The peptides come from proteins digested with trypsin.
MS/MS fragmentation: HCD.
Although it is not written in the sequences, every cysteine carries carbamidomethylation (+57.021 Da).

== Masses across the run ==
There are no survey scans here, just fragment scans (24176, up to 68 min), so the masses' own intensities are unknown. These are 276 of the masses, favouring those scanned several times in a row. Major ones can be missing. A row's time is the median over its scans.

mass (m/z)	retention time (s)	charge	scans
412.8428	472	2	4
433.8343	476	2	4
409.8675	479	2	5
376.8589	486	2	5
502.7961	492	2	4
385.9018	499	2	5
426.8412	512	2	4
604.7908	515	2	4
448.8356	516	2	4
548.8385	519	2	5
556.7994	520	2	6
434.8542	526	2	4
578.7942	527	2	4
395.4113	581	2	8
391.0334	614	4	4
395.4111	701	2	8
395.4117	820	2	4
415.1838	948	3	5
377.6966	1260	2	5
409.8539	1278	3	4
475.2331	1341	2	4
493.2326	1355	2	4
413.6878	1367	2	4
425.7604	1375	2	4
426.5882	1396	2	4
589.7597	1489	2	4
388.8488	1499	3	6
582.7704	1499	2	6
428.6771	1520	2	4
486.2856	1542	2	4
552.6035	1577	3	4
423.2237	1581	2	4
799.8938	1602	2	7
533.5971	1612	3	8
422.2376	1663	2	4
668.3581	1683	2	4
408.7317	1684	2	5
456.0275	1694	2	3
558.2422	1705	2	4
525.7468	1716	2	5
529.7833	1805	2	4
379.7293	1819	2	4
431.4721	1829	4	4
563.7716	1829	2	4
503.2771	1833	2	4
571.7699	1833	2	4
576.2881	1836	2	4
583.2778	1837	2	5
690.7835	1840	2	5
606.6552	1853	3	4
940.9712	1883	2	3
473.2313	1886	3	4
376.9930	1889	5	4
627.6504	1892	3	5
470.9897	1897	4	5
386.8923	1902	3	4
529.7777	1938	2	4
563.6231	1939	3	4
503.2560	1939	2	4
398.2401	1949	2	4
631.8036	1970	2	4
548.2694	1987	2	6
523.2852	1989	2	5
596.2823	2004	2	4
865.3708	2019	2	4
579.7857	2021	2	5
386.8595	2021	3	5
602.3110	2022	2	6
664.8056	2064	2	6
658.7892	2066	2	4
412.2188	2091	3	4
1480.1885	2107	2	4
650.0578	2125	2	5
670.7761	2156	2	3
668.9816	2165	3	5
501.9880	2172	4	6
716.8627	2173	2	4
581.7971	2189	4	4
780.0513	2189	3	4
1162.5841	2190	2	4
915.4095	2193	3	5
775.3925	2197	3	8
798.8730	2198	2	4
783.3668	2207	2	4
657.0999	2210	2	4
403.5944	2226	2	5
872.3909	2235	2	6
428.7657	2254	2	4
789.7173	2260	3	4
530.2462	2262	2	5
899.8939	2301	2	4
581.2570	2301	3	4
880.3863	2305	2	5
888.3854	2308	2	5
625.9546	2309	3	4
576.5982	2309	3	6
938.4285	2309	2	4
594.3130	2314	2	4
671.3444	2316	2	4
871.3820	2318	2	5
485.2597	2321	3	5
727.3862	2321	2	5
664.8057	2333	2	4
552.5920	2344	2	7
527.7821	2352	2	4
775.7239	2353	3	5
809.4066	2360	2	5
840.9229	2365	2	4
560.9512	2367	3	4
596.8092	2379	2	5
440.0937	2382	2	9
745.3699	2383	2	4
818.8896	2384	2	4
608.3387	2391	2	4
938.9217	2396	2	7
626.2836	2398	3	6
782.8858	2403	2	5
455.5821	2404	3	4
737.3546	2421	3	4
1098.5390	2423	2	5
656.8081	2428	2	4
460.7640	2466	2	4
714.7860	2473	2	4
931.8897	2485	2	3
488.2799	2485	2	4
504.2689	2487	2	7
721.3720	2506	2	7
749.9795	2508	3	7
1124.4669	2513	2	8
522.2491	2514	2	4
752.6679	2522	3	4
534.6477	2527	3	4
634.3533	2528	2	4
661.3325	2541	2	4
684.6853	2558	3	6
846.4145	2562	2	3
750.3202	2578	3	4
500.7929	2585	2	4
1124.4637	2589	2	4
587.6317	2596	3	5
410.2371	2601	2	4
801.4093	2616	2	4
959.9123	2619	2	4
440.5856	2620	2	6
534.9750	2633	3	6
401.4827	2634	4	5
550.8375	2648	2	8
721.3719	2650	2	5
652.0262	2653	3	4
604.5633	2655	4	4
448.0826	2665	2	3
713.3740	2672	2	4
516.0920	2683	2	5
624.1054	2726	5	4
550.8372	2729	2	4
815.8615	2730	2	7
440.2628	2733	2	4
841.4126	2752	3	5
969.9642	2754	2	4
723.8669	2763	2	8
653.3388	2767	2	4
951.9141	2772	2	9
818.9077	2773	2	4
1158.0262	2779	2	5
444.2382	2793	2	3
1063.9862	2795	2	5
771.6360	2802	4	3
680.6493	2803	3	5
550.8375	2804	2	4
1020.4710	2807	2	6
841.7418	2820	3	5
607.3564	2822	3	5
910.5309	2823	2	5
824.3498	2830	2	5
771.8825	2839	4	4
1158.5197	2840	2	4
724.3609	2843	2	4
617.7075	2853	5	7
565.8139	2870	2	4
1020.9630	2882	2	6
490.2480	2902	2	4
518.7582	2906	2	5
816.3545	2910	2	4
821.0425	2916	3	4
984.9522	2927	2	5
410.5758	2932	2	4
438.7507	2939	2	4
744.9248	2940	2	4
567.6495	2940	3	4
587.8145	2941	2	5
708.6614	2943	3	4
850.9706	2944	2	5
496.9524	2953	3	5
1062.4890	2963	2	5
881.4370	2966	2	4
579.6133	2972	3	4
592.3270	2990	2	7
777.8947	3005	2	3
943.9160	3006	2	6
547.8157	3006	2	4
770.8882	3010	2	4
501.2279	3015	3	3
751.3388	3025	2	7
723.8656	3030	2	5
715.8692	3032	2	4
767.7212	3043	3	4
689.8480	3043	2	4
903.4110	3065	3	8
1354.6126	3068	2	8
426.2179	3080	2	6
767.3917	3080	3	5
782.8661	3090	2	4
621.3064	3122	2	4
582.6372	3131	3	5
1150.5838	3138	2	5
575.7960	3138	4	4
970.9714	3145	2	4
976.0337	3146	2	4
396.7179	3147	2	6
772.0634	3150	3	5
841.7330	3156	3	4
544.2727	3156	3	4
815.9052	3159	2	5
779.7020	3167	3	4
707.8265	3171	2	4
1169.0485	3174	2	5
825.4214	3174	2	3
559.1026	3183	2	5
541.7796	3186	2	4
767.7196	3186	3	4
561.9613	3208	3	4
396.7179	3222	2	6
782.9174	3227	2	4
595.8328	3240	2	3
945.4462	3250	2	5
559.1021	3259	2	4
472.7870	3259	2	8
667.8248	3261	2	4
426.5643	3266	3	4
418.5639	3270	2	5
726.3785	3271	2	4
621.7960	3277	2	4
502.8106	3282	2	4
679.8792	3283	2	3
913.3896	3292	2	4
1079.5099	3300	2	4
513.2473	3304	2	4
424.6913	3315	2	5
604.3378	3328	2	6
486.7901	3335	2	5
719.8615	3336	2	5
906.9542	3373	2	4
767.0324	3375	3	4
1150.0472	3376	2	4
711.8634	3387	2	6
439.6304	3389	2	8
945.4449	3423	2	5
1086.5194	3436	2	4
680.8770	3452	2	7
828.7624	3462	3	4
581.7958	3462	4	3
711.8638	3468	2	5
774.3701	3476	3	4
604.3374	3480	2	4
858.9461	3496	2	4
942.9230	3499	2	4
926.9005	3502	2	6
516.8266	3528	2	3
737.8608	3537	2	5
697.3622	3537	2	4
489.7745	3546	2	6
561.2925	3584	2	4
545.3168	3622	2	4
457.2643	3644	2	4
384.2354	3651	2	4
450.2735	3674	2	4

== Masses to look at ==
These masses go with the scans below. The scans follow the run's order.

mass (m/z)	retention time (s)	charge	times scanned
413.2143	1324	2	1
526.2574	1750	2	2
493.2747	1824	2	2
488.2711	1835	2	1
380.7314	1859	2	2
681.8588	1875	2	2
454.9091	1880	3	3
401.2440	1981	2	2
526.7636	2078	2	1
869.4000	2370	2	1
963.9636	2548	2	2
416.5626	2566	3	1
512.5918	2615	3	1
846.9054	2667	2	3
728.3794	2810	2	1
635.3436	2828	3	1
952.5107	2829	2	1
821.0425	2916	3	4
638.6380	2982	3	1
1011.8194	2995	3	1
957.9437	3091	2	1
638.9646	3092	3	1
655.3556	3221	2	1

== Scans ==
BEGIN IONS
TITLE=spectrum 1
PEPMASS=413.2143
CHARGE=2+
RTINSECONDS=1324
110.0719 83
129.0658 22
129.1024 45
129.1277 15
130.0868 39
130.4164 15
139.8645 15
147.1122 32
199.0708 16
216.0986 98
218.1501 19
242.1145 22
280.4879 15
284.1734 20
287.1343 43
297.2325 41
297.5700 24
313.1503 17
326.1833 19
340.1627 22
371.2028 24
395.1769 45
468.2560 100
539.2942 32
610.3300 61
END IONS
Peptide: TNAAPSHK [secure]
What each peak is: y1 +K 147.1122; y2 +H 284.1734; y3 +S 371.2028; y4 +P 468.2560; y5 +A 539.2942; y6 +A 610.3300; b2 +TN 216.0986; b3 +A 287.1343; b7(2+) 340.1627; y1-H2O 129.1024; y1-NH3 130.0868; b2-NH3 199.0708; Imm-H 110.0719

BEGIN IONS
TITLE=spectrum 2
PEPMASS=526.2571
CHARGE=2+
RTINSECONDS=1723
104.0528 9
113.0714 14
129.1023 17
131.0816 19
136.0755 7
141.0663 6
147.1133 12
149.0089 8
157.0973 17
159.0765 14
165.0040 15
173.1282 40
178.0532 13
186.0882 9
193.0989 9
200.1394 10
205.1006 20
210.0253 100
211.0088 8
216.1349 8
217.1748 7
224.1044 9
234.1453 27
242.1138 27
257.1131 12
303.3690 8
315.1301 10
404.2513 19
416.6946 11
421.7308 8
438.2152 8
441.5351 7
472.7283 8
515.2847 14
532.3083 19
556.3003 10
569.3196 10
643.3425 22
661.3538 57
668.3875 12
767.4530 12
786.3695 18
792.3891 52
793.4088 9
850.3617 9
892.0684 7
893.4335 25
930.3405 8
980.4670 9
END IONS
Peptide: ASTMEQGISK [secure]
What each peak is: y1 +K 147.1133; y2 +S 234.1453; y4 +GI 404.2513; y5 +Q 532.3083; y6 +E 661.3538; y7 +M 792.3891; y8 +T 893.4335; y9 +S 980.4670; b2 +AS 159.0765; y1-H2O 129.1023; y2-H2O 216.1349; y5-NH3 515.2847; y6-H2O 643.3425; y8-H2O(2+) 438.2152; b2-H2O 141.0663; b3-H2O 242.1138; a2 131.0816; QG internal 186.0882; EQG internal 315.1301; Imm-M 104.0528

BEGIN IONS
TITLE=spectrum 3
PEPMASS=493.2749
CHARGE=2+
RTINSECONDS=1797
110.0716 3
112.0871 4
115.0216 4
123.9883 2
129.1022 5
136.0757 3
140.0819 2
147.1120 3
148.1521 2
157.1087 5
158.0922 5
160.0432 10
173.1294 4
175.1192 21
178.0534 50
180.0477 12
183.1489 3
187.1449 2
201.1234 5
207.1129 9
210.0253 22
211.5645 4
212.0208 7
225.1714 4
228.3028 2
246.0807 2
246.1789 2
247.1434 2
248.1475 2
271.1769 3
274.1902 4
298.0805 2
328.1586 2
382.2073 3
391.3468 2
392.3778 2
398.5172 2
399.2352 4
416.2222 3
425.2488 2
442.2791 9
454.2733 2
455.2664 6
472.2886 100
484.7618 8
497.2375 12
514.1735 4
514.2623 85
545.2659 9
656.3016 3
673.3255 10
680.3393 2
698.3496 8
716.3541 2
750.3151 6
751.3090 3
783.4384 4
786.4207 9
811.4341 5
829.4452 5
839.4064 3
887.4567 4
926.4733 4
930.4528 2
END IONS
Peptide: RLEDPSLR [secure]
What each peak is: y1 +R 175.1192; y4 +PSL 472.2886; y6 +ED 716.3541; y7 +L 829.4452; b3 +RLE 399.2352; b4 +D 514.2623; b6 +PS 698.3496; b7 +L 811.4341; y1-H2O 157.1087; y1-NH3 158.0922; y2-NH3 271.1769; y4-H2O 454.2733; y4-NH3 455.2664; b3-NH3 382.2073; b4-NH3 497.2375; b6-H2O 680.3393; a7 783.4384; prec-NH3(2+) 484.7618; SL-CO internal 173.1294; SL internal 201.1234; Imm-R-NH3 112.0871

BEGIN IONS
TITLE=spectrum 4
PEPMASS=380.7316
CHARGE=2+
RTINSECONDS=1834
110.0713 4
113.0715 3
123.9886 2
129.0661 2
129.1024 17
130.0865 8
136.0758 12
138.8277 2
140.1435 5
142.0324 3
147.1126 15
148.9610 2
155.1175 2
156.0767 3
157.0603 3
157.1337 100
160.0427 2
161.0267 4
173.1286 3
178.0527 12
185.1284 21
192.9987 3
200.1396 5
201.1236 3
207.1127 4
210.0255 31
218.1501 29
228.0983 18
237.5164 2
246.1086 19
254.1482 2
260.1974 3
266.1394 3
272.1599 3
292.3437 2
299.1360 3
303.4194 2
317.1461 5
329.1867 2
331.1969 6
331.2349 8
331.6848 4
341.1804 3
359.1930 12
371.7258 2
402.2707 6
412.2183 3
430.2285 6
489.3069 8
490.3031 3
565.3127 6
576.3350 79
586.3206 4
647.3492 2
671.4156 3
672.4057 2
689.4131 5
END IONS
Peptide: ALSSAIAK [secure]
What each peak is: y1 +K 147.1126; y2 +A 218.1501; y3 +I 331.2349; y4 +A 402.2707; y5 +S 489.3069; y6 +S 576.3350; y7 +L 689.4131; b2 +AL 185.1284; b3 +S 272.1599; b4 +S 359.1930; b5 +A 430.2285; y1-H2O 129.1024; y1-NH3 130.0865; y2-H2O 200.1396; y2-NH3 201.1236; y7-H2O 671.4156; b3-H2O 254.1482; b4-H2O 341.1804; b5-H2O 412.2183; a2 157.1337; a4 331.1969; prec-H2O(2+) 371.7258; SSA-H2O internal 228.0983; SSA internal 246.1086

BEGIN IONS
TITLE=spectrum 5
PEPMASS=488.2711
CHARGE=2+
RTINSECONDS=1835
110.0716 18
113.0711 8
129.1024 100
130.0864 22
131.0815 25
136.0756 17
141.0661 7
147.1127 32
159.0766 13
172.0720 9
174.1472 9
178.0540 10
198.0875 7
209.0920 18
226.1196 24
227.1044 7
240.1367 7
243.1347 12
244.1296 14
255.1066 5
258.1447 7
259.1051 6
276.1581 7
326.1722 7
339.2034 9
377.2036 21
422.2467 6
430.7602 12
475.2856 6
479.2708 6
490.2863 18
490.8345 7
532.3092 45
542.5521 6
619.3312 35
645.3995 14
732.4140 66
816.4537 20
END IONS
Peptide: DKLELTEK [secure]
What each peak is: y1 +K 147.1127; y2 +E 276.1581; y3 +T 377.2036; y4 +L 490.2863; y5 +E 619.3312; y6 +L 732.4140; y7(2+) +K 430.7602; b2 +DK 244.1296; y1-H2O 129.1024; y1-NH3 130.0864; y2-H2O 258.1447; y7-NH3(2+) 422.2467; b2-H2O 226.1196; b2-NH3 227.1044; b3-H2O 339.2034; prec-H2O(2+) 479.2708; LE internal 243.1347

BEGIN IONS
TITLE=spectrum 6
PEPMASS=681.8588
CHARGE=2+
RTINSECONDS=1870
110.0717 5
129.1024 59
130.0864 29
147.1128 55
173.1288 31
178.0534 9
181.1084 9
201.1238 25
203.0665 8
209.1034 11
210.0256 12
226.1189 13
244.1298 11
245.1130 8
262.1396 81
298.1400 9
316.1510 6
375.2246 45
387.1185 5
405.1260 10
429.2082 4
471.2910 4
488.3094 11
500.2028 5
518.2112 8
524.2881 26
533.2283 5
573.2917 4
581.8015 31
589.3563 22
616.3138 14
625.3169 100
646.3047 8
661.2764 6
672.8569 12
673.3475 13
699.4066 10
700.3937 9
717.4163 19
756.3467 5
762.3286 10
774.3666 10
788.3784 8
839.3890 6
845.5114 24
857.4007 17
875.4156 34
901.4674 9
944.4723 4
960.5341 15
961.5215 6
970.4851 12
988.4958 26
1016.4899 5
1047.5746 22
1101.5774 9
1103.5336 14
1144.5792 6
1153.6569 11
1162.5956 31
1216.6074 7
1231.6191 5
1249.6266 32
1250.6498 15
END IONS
Peptide: ISDSDKQTILDK [secure]
What each peak is: y1 +K 147.1128; y2 +D 262.1396; y3 +L 375.2246; y4 +I 488.3094; y5 +T 589.3563; y6 +Q 717.4163; y7 +K 845.5114; y8 +D 960.5341; y9 +S 1047.5746; y9(2+) 524.2881; y10 +D 1162.5956; y10(2+) 581.8015; y11 +S 1249.6266; y11(2+) 625.3169; b2 +IS 201.1238; b3 +D 316.1510; b5 +SD 518.2112; b6 +K 646.3047; b7 +Q 774.3666; b8 +T 875.4156; b9 +I 988.4958; b10 +L 1101.5774; b11 +D 1216.6074; y1-H2O 129.1024; y1-NH3 130.0864; y2-H2O 244.1298; y2-NH3 245.1130; y6-H2O 699.4066; y6-NH3 700.3937; y10-H2O 1144.5792; y10-NH3(2+) 573.2917; y11-H2O 1231.6191; y11-H2O(2+) 616.3138; b3-H2O 298.1400; b5-H2O 500.2028; b7-H2O 756.3467; b8-H2O 857.4007; b8-H2O(2+) 429.2082; b9-H2O 970.4851; a2 173.1288; prec-H2O(2+) 672.8569; prec-NH3(2+) 673.3475; SD internal 203.0665; SDSD internal 405.1260; KQTI internal 471.2910

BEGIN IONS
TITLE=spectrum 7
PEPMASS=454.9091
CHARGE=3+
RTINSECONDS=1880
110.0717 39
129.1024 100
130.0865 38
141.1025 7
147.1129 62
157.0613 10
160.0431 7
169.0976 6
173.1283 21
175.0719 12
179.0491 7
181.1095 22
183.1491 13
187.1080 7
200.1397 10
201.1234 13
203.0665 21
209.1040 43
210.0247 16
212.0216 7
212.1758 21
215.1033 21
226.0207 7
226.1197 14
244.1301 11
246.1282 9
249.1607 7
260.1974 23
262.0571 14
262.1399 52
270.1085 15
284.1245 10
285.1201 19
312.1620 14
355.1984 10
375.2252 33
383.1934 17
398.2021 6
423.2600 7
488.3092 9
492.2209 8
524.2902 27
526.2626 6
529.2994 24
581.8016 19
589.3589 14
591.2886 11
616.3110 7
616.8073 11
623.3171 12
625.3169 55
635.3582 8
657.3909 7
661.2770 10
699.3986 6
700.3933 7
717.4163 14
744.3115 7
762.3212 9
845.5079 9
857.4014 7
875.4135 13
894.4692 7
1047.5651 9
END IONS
The same neutral mass as scan 6, in a different charge state and at about the same time. Recurring here: scan 6's y4, y5, y6, y7, y9, y9(2+), y10(2+) and y11(2+).
Peptide: ISDSDKQTILDK [secure]
What each peak is: y1 +K 147.1129; y2 +D 262.1399; y3 +L 375.2252; y4 +I 488.3092; y5 +T 589.3589; y6 +Q 717.4163; y7 +K 845.5079; y7(2+) 423.2600; y9 +SD 1047.5651; y9(2+) 524.2902; y10(2+) +D 581.8016; y11(2+) +S 625.3169; b2 +IS 201.1234; b8 875.4135; y1-H2O 129.1024; y1-NH3 130.0865; y2-H2O 244.1301; y6-H2O 699.3986; y6-NH3 700.3933; y11-H2O(2+) 616.3110; y11-NH3(2+) 616.8073; b8-H2O 857.4014; a2 173.1283; SD-CO internal 175.0719; SD internal 203.0665

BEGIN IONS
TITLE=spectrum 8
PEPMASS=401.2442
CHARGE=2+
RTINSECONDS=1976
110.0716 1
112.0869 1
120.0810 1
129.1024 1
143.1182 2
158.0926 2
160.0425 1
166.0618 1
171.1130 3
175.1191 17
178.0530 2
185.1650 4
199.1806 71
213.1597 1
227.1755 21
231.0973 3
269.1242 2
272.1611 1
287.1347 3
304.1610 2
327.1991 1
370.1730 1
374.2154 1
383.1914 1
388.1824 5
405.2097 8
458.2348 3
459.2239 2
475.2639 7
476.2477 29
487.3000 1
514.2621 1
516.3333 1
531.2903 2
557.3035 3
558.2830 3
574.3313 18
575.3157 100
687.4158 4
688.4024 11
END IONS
Peptide: LIVATER [secure]
What each peak is: y1 +R 175.1191; y2 +E 304.1610; y3 +T 405.2097; y4 +A 476.2477; y5 +V 575.3157; y6 +I 688.4024; b2 +LI 227.1755; y1-NH3 158.0926; y2-NH3 287.1347; y3-NH3 388.1824; y4-H2O 458.2348; y4-NH3 459.2239; y5-H2O 557.3035; y5-NH3 558.2830; a2 199.1806; VA-CO internal 143.1182; VA internal 171.1130; IV-CO internal 185.1650; IV internal 213.1597; TE internal 231.0973; VAT internal 272.1611; Imm-R-NH3 112.0869

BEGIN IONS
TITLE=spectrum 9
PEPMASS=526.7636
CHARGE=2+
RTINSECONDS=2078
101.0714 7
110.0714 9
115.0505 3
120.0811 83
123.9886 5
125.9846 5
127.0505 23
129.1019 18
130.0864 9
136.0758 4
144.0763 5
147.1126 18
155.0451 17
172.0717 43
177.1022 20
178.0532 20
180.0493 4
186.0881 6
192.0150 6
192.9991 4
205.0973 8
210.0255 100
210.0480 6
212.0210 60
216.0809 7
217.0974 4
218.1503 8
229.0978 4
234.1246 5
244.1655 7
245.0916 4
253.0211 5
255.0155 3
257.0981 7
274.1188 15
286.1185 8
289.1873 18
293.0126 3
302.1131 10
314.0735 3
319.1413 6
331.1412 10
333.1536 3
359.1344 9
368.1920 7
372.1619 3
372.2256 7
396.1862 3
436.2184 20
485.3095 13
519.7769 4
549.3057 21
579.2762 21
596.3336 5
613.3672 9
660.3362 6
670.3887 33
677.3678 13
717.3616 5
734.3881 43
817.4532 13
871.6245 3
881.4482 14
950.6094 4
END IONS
Peptide: GNFGQLM(ox)AAK [secure]
What each peak is: y1 +K 147.1126; y2 +A 218.1503; y3 +A 289.1873; y4 +M(ox) 436.2184; y5 +L 549.3057; y6 +Q 677.3678; y7 +G 734.3881; y8 +F 881.4482; b2 +GN 172.0717; b3 +F 319.1413; y1-H2O 129.1019; y1-NH3 130.0864; y4-CH4SO 372.2256; y5-CH4SO 485.3095; y6-CH4SO 613.3672; y6-NH3 660.3362; y7-CH4SO 670.3887; y7-NH3 717.3616; y8-CH4SO 817.4532; b2-NH3 155.0451; b3-NH3 302.1131; b4-NH3 359.1344; a2 144.0763; FG-CO internal 177.1022; GQ internal 186.0881; FG internal 205.0973; FGQ internal 333.1536; Imm-Q 101.0714; Imm-F 120.0811

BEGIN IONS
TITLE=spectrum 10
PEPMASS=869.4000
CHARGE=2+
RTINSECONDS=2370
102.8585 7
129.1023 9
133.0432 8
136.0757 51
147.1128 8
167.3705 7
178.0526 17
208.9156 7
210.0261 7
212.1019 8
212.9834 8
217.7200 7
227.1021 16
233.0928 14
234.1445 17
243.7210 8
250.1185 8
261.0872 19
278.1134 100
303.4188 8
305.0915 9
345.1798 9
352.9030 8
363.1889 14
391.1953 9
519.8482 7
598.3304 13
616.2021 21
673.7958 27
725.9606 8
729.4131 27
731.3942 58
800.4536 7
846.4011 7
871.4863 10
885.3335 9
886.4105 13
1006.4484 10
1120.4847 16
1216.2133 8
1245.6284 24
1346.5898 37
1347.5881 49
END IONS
Peptide: YNLPENCDPATVESK as its M+1 isotope [probable]
What each peak is: y1 +K 147.1128; y2 +S 234.1445; y3 +E 363.1889; y7 731.3942; y9 +CD 1006.4484; y10 +N 1120.4847; y12 +PE 1346.5898; y12(2+) 673.7958; b2 +YN 278.1134; b3 +L 391.1953; y1-H2O 129.1023; y3-H2O 345.1798; b2-NH3 261.0872; a2 250.1185; PE internal 227.1021; PENCD internal 616.2021; Imm-C(cam) 133.0432; Imm-Y 136.0757; y12 isotope 1347.5881

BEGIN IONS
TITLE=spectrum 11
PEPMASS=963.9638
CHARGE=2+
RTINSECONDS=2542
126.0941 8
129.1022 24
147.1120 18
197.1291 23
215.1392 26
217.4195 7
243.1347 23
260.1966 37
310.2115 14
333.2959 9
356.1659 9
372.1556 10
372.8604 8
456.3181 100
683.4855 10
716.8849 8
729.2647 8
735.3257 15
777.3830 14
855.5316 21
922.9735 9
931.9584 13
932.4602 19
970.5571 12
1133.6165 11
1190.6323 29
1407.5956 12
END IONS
Peptide: ELMSEM(ox)GYDGDKVPVIK [probable] / ELM(ox)SEMGYDGDKVPVIK [outside chance]
Localization is not certain.
What each peak is for the first candidate: y1 +K 147.1120; y2 +I 260.1966; y4 +PV 456.3181; y6 +KV 683.4855; y8 +GD 855.5316; y9 +D 970.5571; y10 +Y 1133.6165; y11 +G 1190.6323; y14(2+) +SEM(ox) 777.3830; b2 +EL 243.1347; y1-H2O 129.1022; b3-H2O 356.1659; a2 215.1392; prec-CH4SO(2+) 931.9584; VP internal 197.1291; PVI internal 310.2115; prec-CH4SO(2+) isotope 932.4602

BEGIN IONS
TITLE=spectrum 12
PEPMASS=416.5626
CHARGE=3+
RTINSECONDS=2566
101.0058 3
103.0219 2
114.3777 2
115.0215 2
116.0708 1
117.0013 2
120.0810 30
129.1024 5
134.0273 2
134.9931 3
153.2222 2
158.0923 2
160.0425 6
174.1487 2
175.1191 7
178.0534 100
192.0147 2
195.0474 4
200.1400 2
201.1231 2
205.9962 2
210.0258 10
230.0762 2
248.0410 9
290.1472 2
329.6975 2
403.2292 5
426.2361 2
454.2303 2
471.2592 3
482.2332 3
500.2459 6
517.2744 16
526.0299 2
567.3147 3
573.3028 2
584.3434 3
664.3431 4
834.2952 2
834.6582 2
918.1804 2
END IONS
Peptide: LKDNLFNLDR [secure]
What each peak is: y1 +R 175.1191; y2 +D 290.1472; y3 +L 403.2292; y4 +N 517.2744; y5 +F 664.3431; b4 471.2592; b5 +L 584.3434; y1-NH3 158.0923; y4-NH3 500.2459; b4-NH3 454.2303; b5-NH3 567.3147; Imm-F 120.0810

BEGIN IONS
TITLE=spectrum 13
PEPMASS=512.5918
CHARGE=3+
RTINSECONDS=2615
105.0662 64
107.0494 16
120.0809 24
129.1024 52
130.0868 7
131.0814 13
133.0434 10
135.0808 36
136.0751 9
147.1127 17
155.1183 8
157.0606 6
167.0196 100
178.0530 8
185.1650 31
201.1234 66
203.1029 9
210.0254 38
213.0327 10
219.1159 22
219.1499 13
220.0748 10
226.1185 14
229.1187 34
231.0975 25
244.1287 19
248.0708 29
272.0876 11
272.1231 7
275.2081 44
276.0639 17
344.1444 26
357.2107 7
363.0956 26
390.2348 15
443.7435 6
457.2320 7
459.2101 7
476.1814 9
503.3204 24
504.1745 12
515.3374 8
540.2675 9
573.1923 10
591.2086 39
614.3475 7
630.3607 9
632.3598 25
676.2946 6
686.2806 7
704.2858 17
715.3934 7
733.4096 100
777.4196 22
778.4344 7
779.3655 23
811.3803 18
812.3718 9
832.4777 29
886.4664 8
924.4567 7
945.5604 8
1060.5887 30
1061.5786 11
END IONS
Peptide: SCDIDLVTEIDKK [secure]
What each peak is: y1 +K 147.1127; y2 +K 275.2081; y3 +D 390.2348; y4 +I 503.3204; y5 +E 632.3598; y6 +T 733.4096; y7 +V 832.4777; y8 +L 945.5604; y9 +D 1060.5887; b2 +SC 248.0708; b3 +D 363.0956; b4 +I 476.1814; b5 +D 591.2086; b6 +L 704.2858; y1-H2O 129.1024; y1-NH3 130.0868; y5-H2O 614.3475; y6-H2O 715.3934; b5-H2O 573.1923; b6-H2O 686.2806; a2 220.0748; a6 676.2946; DID internal 344.1444; IDK internal 357.2107; DIDL internal 457.2320; TEID internal 459.2101; CDID internal 504.1745; Imm-C(cam) 133.0434

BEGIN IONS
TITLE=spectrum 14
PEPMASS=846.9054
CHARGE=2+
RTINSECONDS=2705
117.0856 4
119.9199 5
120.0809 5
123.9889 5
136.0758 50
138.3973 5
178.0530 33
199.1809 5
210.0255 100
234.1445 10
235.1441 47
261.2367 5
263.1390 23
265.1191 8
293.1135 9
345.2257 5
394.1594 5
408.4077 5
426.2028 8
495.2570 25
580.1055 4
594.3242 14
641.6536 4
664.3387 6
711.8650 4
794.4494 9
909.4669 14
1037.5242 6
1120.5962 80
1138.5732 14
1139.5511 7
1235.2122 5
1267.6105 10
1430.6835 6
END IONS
Peptide: YVYETQDTVVGGFSK [secure]
What each peak is: y2 +SK 234.1445; y5 +GGF 495.2570; y6 +V 594.3242; y9 +DTV 909.4669; y10 +Q 1037.5242; y11 +T 1138.5732; y12 +E 1267.6105; y13 +Y 1430.6835; b2 +YV 263.1390; b3 +Y 426.2028; a2 235.1441; YE-CO internal 265.1191; YE internal 293.1135; YET internal 394.1594; Imm-F 120.0809; Imm-Y 136.0758

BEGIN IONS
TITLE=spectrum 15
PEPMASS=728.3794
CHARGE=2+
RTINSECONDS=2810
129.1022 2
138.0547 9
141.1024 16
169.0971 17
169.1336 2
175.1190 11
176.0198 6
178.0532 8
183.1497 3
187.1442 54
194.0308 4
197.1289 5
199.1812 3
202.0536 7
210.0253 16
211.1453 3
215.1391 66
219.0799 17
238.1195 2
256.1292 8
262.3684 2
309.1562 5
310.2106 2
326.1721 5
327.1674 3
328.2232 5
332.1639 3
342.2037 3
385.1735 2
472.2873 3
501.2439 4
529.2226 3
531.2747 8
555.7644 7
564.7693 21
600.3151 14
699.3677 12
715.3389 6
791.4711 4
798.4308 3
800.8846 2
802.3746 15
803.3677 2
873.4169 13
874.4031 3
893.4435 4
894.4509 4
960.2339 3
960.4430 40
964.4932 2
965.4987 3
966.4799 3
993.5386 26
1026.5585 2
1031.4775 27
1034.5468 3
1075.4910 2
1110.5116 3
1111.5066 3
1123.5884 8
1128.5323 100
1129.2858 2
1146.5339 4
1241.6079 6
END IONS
Peptide: TLLPASASDVYYR [secure]
What each peak is: y1 +R 175.1190; y3 +YY 501.2439; y4 +V 600.3151; y5 +D 715.3389; y6 +S 802.3746; y7 +A 873.4169; y8 +S 960.4430; y9 +A 1031.4775; y10 +P 1128.5323; y10(2+) 564.7693; y11 +L 1241.6079; b2 +TL 215.1391; b3 +L 328.2232; y10-H2O 1110.5116; y10-NH3 1111.5066; y10-H2O(2+) 555.7644; b2-H2O 197.1289; b3-H2O 310.2106; a2 187.1442; PA-CO internal 141.1024; PA internal 169.0971; LP-CO internal 183.1497; LP internal 211.1453; PAS-H2O internal 238.1195; PAS internal 256.1292; PASA internal 327.1674; PASASD internal 529.2226

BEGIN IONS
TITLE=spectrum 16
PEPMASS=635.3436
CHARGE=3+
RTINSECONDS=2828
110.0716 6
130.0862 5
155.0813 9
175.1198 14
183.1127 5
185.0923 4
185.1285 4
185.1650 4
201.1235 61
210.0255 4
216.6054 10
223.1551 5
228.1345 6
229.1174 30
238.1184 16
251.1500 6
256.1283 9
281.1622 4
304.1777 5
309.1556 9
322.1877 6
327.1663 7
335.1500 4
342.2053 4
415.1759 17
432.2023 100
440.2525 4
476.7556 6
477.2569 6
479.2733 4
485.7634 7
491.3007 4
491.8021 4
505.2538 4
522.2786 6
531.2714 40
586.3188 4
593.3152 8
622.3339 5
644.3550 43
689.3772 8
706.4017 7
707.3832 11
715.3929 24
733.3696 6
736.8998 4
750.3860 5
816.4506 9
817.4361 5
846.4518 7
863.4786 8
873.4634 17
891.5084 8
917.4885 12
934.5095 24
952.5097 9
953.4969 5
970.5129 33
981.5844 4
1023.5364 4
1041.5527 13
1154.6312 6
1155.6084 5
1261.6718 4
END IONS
Peptide: DLINR(cit)HIAPGTALVPCR [probable]
What each peak is: y1 +R 175.1198; y2 +C 335.1500; y3 +P 432.2023; y3(2+) 216.6054; y4 +V 531.2714; y5 +L 644.3550; y6 +A 715.3929; y7 +T 816.4506; y8 +G 873.4634; y9 +P 970.5129; y9(2+) 485.7634; y10 +A 1041.5527; y11 +I 1154.6312; b2 +DL 229.1174; b3 +I 342.2053; b6 +NR(cit)H 750.3860; b7 +I 863.4786; b8 +A 934.5095; y3-NH3 415.1759; y9-H2O 952.5097; y9-NH3 953.4969; y9-H2O(2+) 476.7556; y10-H2O 1023.5364; b6-NH3 733.3696; b7-NH3 846.4518; b8-NH3 917.4885; b11-H2O(2+) 586.3188; b12-NH3(2+) 622.3339; a2 201.1235; PG internal 155.0813; IA internal 185.1285; HI-CO internal 223.1551; IN internal 228.1345; PGT-H2O internal 238.1184; HI internal 251.1500; PGT internal 256.1283; HIA internal 322.1877; APGT internal 327.1663; PGTAL internal 440.2525; R(cit)HIA internal 479.2733; INR(cit)H internal 522.2786; Imm-H 110.0716; y9-H2O(2+) isotope 477.2569

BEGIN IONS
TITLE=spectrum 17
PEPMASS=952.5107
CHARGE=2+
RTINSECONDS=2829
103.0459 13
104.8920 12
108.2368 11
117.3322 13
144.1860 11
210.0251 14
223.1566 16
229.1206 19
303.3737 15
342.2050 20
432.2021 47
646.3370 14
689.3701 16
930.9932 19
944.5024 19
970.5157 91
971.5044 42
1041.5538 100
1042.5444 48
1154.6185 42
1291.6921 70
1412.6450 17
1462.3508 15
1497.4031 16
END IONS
Same neutral mass as scan 16, in a different charge state and at about the same time. A modification may sit on another residue here, which would move the fragments between the two sites. The peaks in common include scan 16's b2, b3, y3, y9, y10 and y11.
Peptide: DLIN(deam)RHIAPGTALVPCR [probable]
What each peak is: y3 +PCR 432.2021; y9 970.5157; y10 +A 1041.5538; y11 +I 1154.6185; y12 +H 1291.6921; b2 +DL 229.1206; b3 +I 342.2050

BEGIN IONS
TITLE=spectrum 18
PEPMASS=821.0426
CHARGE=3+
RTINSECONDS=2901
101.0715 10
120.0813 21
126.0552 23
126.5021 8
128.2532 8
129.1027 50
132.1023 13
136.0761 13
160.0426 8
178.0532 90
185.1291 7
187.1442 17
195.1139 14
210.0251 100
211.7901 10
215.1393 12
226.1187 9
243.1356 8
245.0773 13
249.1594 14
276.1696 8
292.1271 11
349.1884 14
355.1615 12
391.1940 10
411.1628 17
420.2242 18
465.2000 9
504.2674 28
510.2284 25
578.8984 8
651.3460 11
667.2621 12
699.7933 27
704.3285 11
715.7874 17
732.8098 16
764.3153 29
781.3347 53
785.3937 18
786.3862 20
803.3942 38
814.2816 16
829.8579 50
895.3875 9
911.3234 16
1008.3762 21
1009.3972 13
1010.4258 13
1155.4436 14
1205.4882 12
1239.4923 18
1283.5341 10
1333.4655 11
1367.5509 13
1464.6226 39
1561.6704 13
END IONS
Peptide: LYQGQGGVPPPGAGGDDEDFKDEL [probable]
What each peak is: y1 +L 132.1023; y4 +KDE 504.2674; y5 +F 651.3460; y7 +ED 895.3875; y8 +D 1010.4258; y11 +GGD 1239.4923; y13 +GA 1367.5509; y14 +P 1464.6226; y14(2+) 732.8098; y15 +P 1561.6704; y15(2+) 781.3347; y16(2+) +P 829.8579; b7 704.3285; b8 +V 803.3942; y2-H2O 243.1356; b8-H2O 785.3937; b8-NH3 786.3862; a2 249.1594; PGA internal 226.1187; PPPG internal 349.1884; DFK internal 391.1940; PPPGA internal 420.2242; Imm-Q 101.0715; Imm-F 120.0813; Imm-Y 136.0761

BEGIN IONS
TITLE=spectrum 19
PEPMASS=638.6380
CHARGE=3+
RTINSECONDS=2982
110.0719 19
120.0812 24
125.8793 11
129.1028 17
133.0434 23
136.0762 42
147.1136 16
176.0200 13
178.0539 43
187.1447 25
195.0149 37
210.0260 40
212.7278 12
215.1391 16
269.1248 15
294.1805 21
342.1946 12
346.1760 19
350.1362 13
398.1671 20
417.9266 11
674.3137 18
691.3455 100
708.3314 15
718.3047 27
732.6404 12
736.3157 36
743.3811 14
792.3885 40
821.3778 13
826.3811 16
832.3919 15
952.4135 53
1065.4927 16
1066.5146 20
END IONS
Peptide: LTGDGEYILCTPNGEFK [secure]
What each peak is: y1 +K 147.1136; y2 +F 294.1805; y6 691.3455; y6(2+) 346.1760; y7 +T 792.3885; y8 +C 952.4135; y9 +L 1065.4927; b2 +LT 215.1391; b7 736.3157; y1-H2O 129.1028; y6-NH3 674.3137; b7-H2O 718.3047; a2 187.1447; PNG internal 269.1248; GEY internal 350.1362; PNGE internal 398.1671; Imm-F 120.0812; Imm-C(cam) 133.0434; Imm-Y 136.0762

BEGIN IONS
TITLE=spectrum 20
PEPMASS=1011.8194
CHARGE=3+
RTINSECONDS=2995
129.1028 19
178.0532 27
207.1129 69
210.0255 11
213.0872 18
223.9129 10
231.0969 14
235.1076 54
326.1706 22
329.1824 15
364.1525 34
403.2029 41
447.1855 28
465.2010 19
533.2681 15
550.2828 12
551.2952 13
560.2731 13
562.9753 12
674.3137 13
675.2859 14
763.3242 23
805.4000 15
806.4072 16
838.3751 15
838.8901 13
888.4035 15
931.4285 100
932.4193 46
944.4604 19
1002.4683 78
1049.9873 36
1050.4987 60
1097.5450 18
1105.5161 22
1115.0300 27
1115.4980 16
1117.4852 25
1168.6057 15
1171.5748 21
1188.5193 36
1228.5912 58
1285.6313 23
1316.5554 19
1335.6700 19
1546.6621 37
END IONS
Peptide: SFETLNIEPDIVKTEQ(deam)ADAPATSGDNNR [favoured]
What each peak is: y3 +NNR 403.2029; y7 763.3242; y9 +PA 931.4285; y10 +A 1002.4683; y11 +D 1117.4852; y12 +A 1188.5193; y16(2+) 838.3751; y18(2+) +IV 944.4604; y20(2+) +PD 1050.4987; y21(2+) +E 1115.0300; y22(2+) +I 1171.5748; y23(2+) +N 1228.5912; y25(2+) +TL 1335.6700; b2 +SF 235.1076; b3 +E 364.1525; b4 +T 465.2010; b7 +LNI 805.4000; b4-H2O 447.1855; b5-H2O 560.2731; b6-H2O 674.3137; b6-NH3 675.2859; a2 207.1129; PD internal 213.0872; ET internal 231.0969; PDI internal 326.1706; TLN internal 329.1824; b7 isotope 806.4072

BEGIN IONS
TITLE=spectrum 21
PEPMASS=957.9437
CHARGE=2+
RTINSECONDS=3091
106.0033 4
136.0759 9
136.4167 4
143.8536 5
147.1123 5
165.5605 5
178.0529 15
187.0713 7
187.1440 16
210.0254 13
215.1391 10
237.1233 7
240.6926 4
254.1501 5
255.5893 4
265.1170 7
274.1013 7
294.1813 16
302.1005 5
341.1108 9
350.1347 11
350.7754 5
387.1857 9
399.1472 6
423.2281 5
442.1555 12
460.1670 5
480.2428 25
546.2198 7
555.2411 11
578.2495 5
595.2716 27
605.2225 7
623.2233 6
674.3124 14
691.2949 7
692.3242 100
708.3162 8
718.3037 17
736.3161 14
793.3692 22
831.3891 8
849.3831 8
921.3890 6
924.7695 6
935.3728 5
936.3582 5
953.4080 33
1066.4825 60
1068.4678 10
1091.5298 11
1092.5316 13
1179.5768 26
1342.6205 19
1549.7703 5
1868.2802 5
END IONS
Compared with scan 19, this peptide measures about 0.98 Da heavier. Shared peaks include scan 19's b2, b7, y1 and y2. Moved by the same mass: scan 19's y6 to 692.3242, y7 to 793.3692, y8 to 953.4080, y9 to 1066.4825.
Peptide: LTGDGEYILCTPN(deam)GEFK [secure]
What each peak is: y1 +K 147.1123; y2 +F 294.1813; y3 +E 423.2281; y4 +G 480.2428; y5 +N(deam) 595.2716; y6 +P 692.3242; y7 +T 793.3692; y8 +C 953.4080; y9 +L 1066.4825; y10 +I 1179.5768; y11 +Y 1342.6205; b2 +LT 215.1391; b4 +GD 387.1857; b7 +GEY 736.3161; b8 +I 849.3831; y5-NH3 578.2495; y6-H2O 674.3124; y8-NH3 936.3582; b3-H2O 254.1501; b6-H2O 555.2411; b7-H2O 718.3037; b8-H2O 831.3891; a2 187.1440; a7 708.3162; GE internal 187.0713; TGD internal 274.1013; DGE internal 302.1005; GEY internal 350.1347; PN(deam)GEF internal 546.2198; Imm-Y 136.0759

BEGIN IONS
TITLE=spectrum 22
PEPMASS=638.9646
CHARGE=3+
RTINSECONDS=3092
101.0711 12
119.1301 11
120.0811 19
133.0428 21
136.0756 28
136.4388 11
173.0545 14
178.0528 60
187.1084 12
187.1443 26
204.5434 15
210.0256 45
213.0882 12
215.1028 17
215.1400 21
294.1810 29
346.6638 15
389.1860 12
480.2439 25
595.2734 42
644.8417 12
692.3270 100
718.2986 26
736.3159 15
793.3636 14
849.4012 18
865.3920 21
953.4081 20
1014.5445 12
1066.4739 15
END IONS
The same neutral mass as scan 21, in a different charge state and at about the same time. Shared peaks include scan 21's b8, y2, y4, y5, y6, y7, y8 and y9.
Peptide: LTGDGEYILCTPN(deam)GEFK [secure]
What each peak is: y2 +FK 294.1810; y4 +GE 480.2439; y5 +N(deam) 595.2734; y6 +P 692.3270; y6(2+) 346.6638; y7 +T 793.3636; y8 +C 953.4081; y9 +L 1066.4739; b2 +LT 215.1400; b7 736.3159; b8 +I 849.4012; b7-H2O 718.2986; a2 187.1443; GD internal 173.0545; PN(deam) internal 213.0882; Imm-F 120.0811; Imm-C(cam) 133.0428; Imm-Y 136.0756

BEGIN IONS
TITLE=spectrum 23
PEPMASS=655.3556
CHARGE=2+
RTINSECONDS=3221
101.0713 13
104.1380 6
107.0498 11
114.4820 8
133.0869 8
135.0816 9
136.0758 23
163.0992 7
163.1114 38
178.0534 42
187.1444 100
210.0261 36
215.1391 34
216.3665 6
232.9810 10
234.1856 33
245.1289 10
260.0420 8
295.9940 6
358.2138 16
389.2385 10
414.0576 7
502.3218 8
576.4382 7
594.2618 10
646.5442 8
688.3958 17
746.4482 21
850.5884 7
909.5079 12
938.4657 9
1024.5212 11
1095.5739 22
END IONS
Peptide: TLADYPFIIEK [secure]
What each peak is: y3 +IEK 389.2385; y4 +I 502.3218; y6 +PF 746.4482; y7 +Y 909.5079; y8 +D 1024.5212; y9 +A 1095.5739; b2 +TL 215.1391; a2 187.1444; PF internal 245.1289; PFI internal 358.2138; Imm-Y 136.0758

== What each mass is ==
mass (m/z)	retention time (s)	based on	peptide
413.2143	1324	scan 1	TNAAPSHK
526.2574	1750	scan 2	ASTMEQGISK
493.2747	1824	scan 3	RLEDPSLR
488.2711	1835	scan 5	DKLELTEK
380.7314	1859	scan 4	ALSSAIAK
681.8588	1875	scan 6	ISDSDKQTILDK
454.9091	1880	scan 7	ISDSDKQTILDK
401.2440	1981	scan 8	LIVATER
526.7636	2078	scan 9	GNFGQLM(ox)AAK
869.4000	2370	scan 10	YNLPENCDPATVESK as its M+1 isotope
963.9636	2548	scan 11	ELMSEM(ox)GYDGDKVPVIK (site uncertain)
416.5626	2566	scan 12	LKDNLFNLDR
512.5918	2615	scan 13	SCDIDLVTEIDKK
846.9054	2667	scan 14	YVYETQDTVVGGFSK
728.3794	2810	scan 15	TLLPASASDVYYR
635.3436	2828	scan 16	DLINR(cit)HIAPGTALVPCR
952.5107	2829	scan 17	DLIN(deam)RHIAPGTALVPCR
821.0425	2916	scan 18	LYQGQGGVPPPGAGGDDEDFKDEL
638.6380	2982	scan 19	LTGDGEYILCTPNGEFK
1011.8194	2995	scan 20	SFETLNIEPDIVKTEQ(deam)ADAPATSGDNNR (uncertain)
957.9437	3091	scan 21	LTGDGEYILCTPN(deam)GEFK
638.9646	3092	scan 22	LTGDGEYILCTPN(deam)GEFK
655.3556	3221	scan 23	TLADYPFIIEK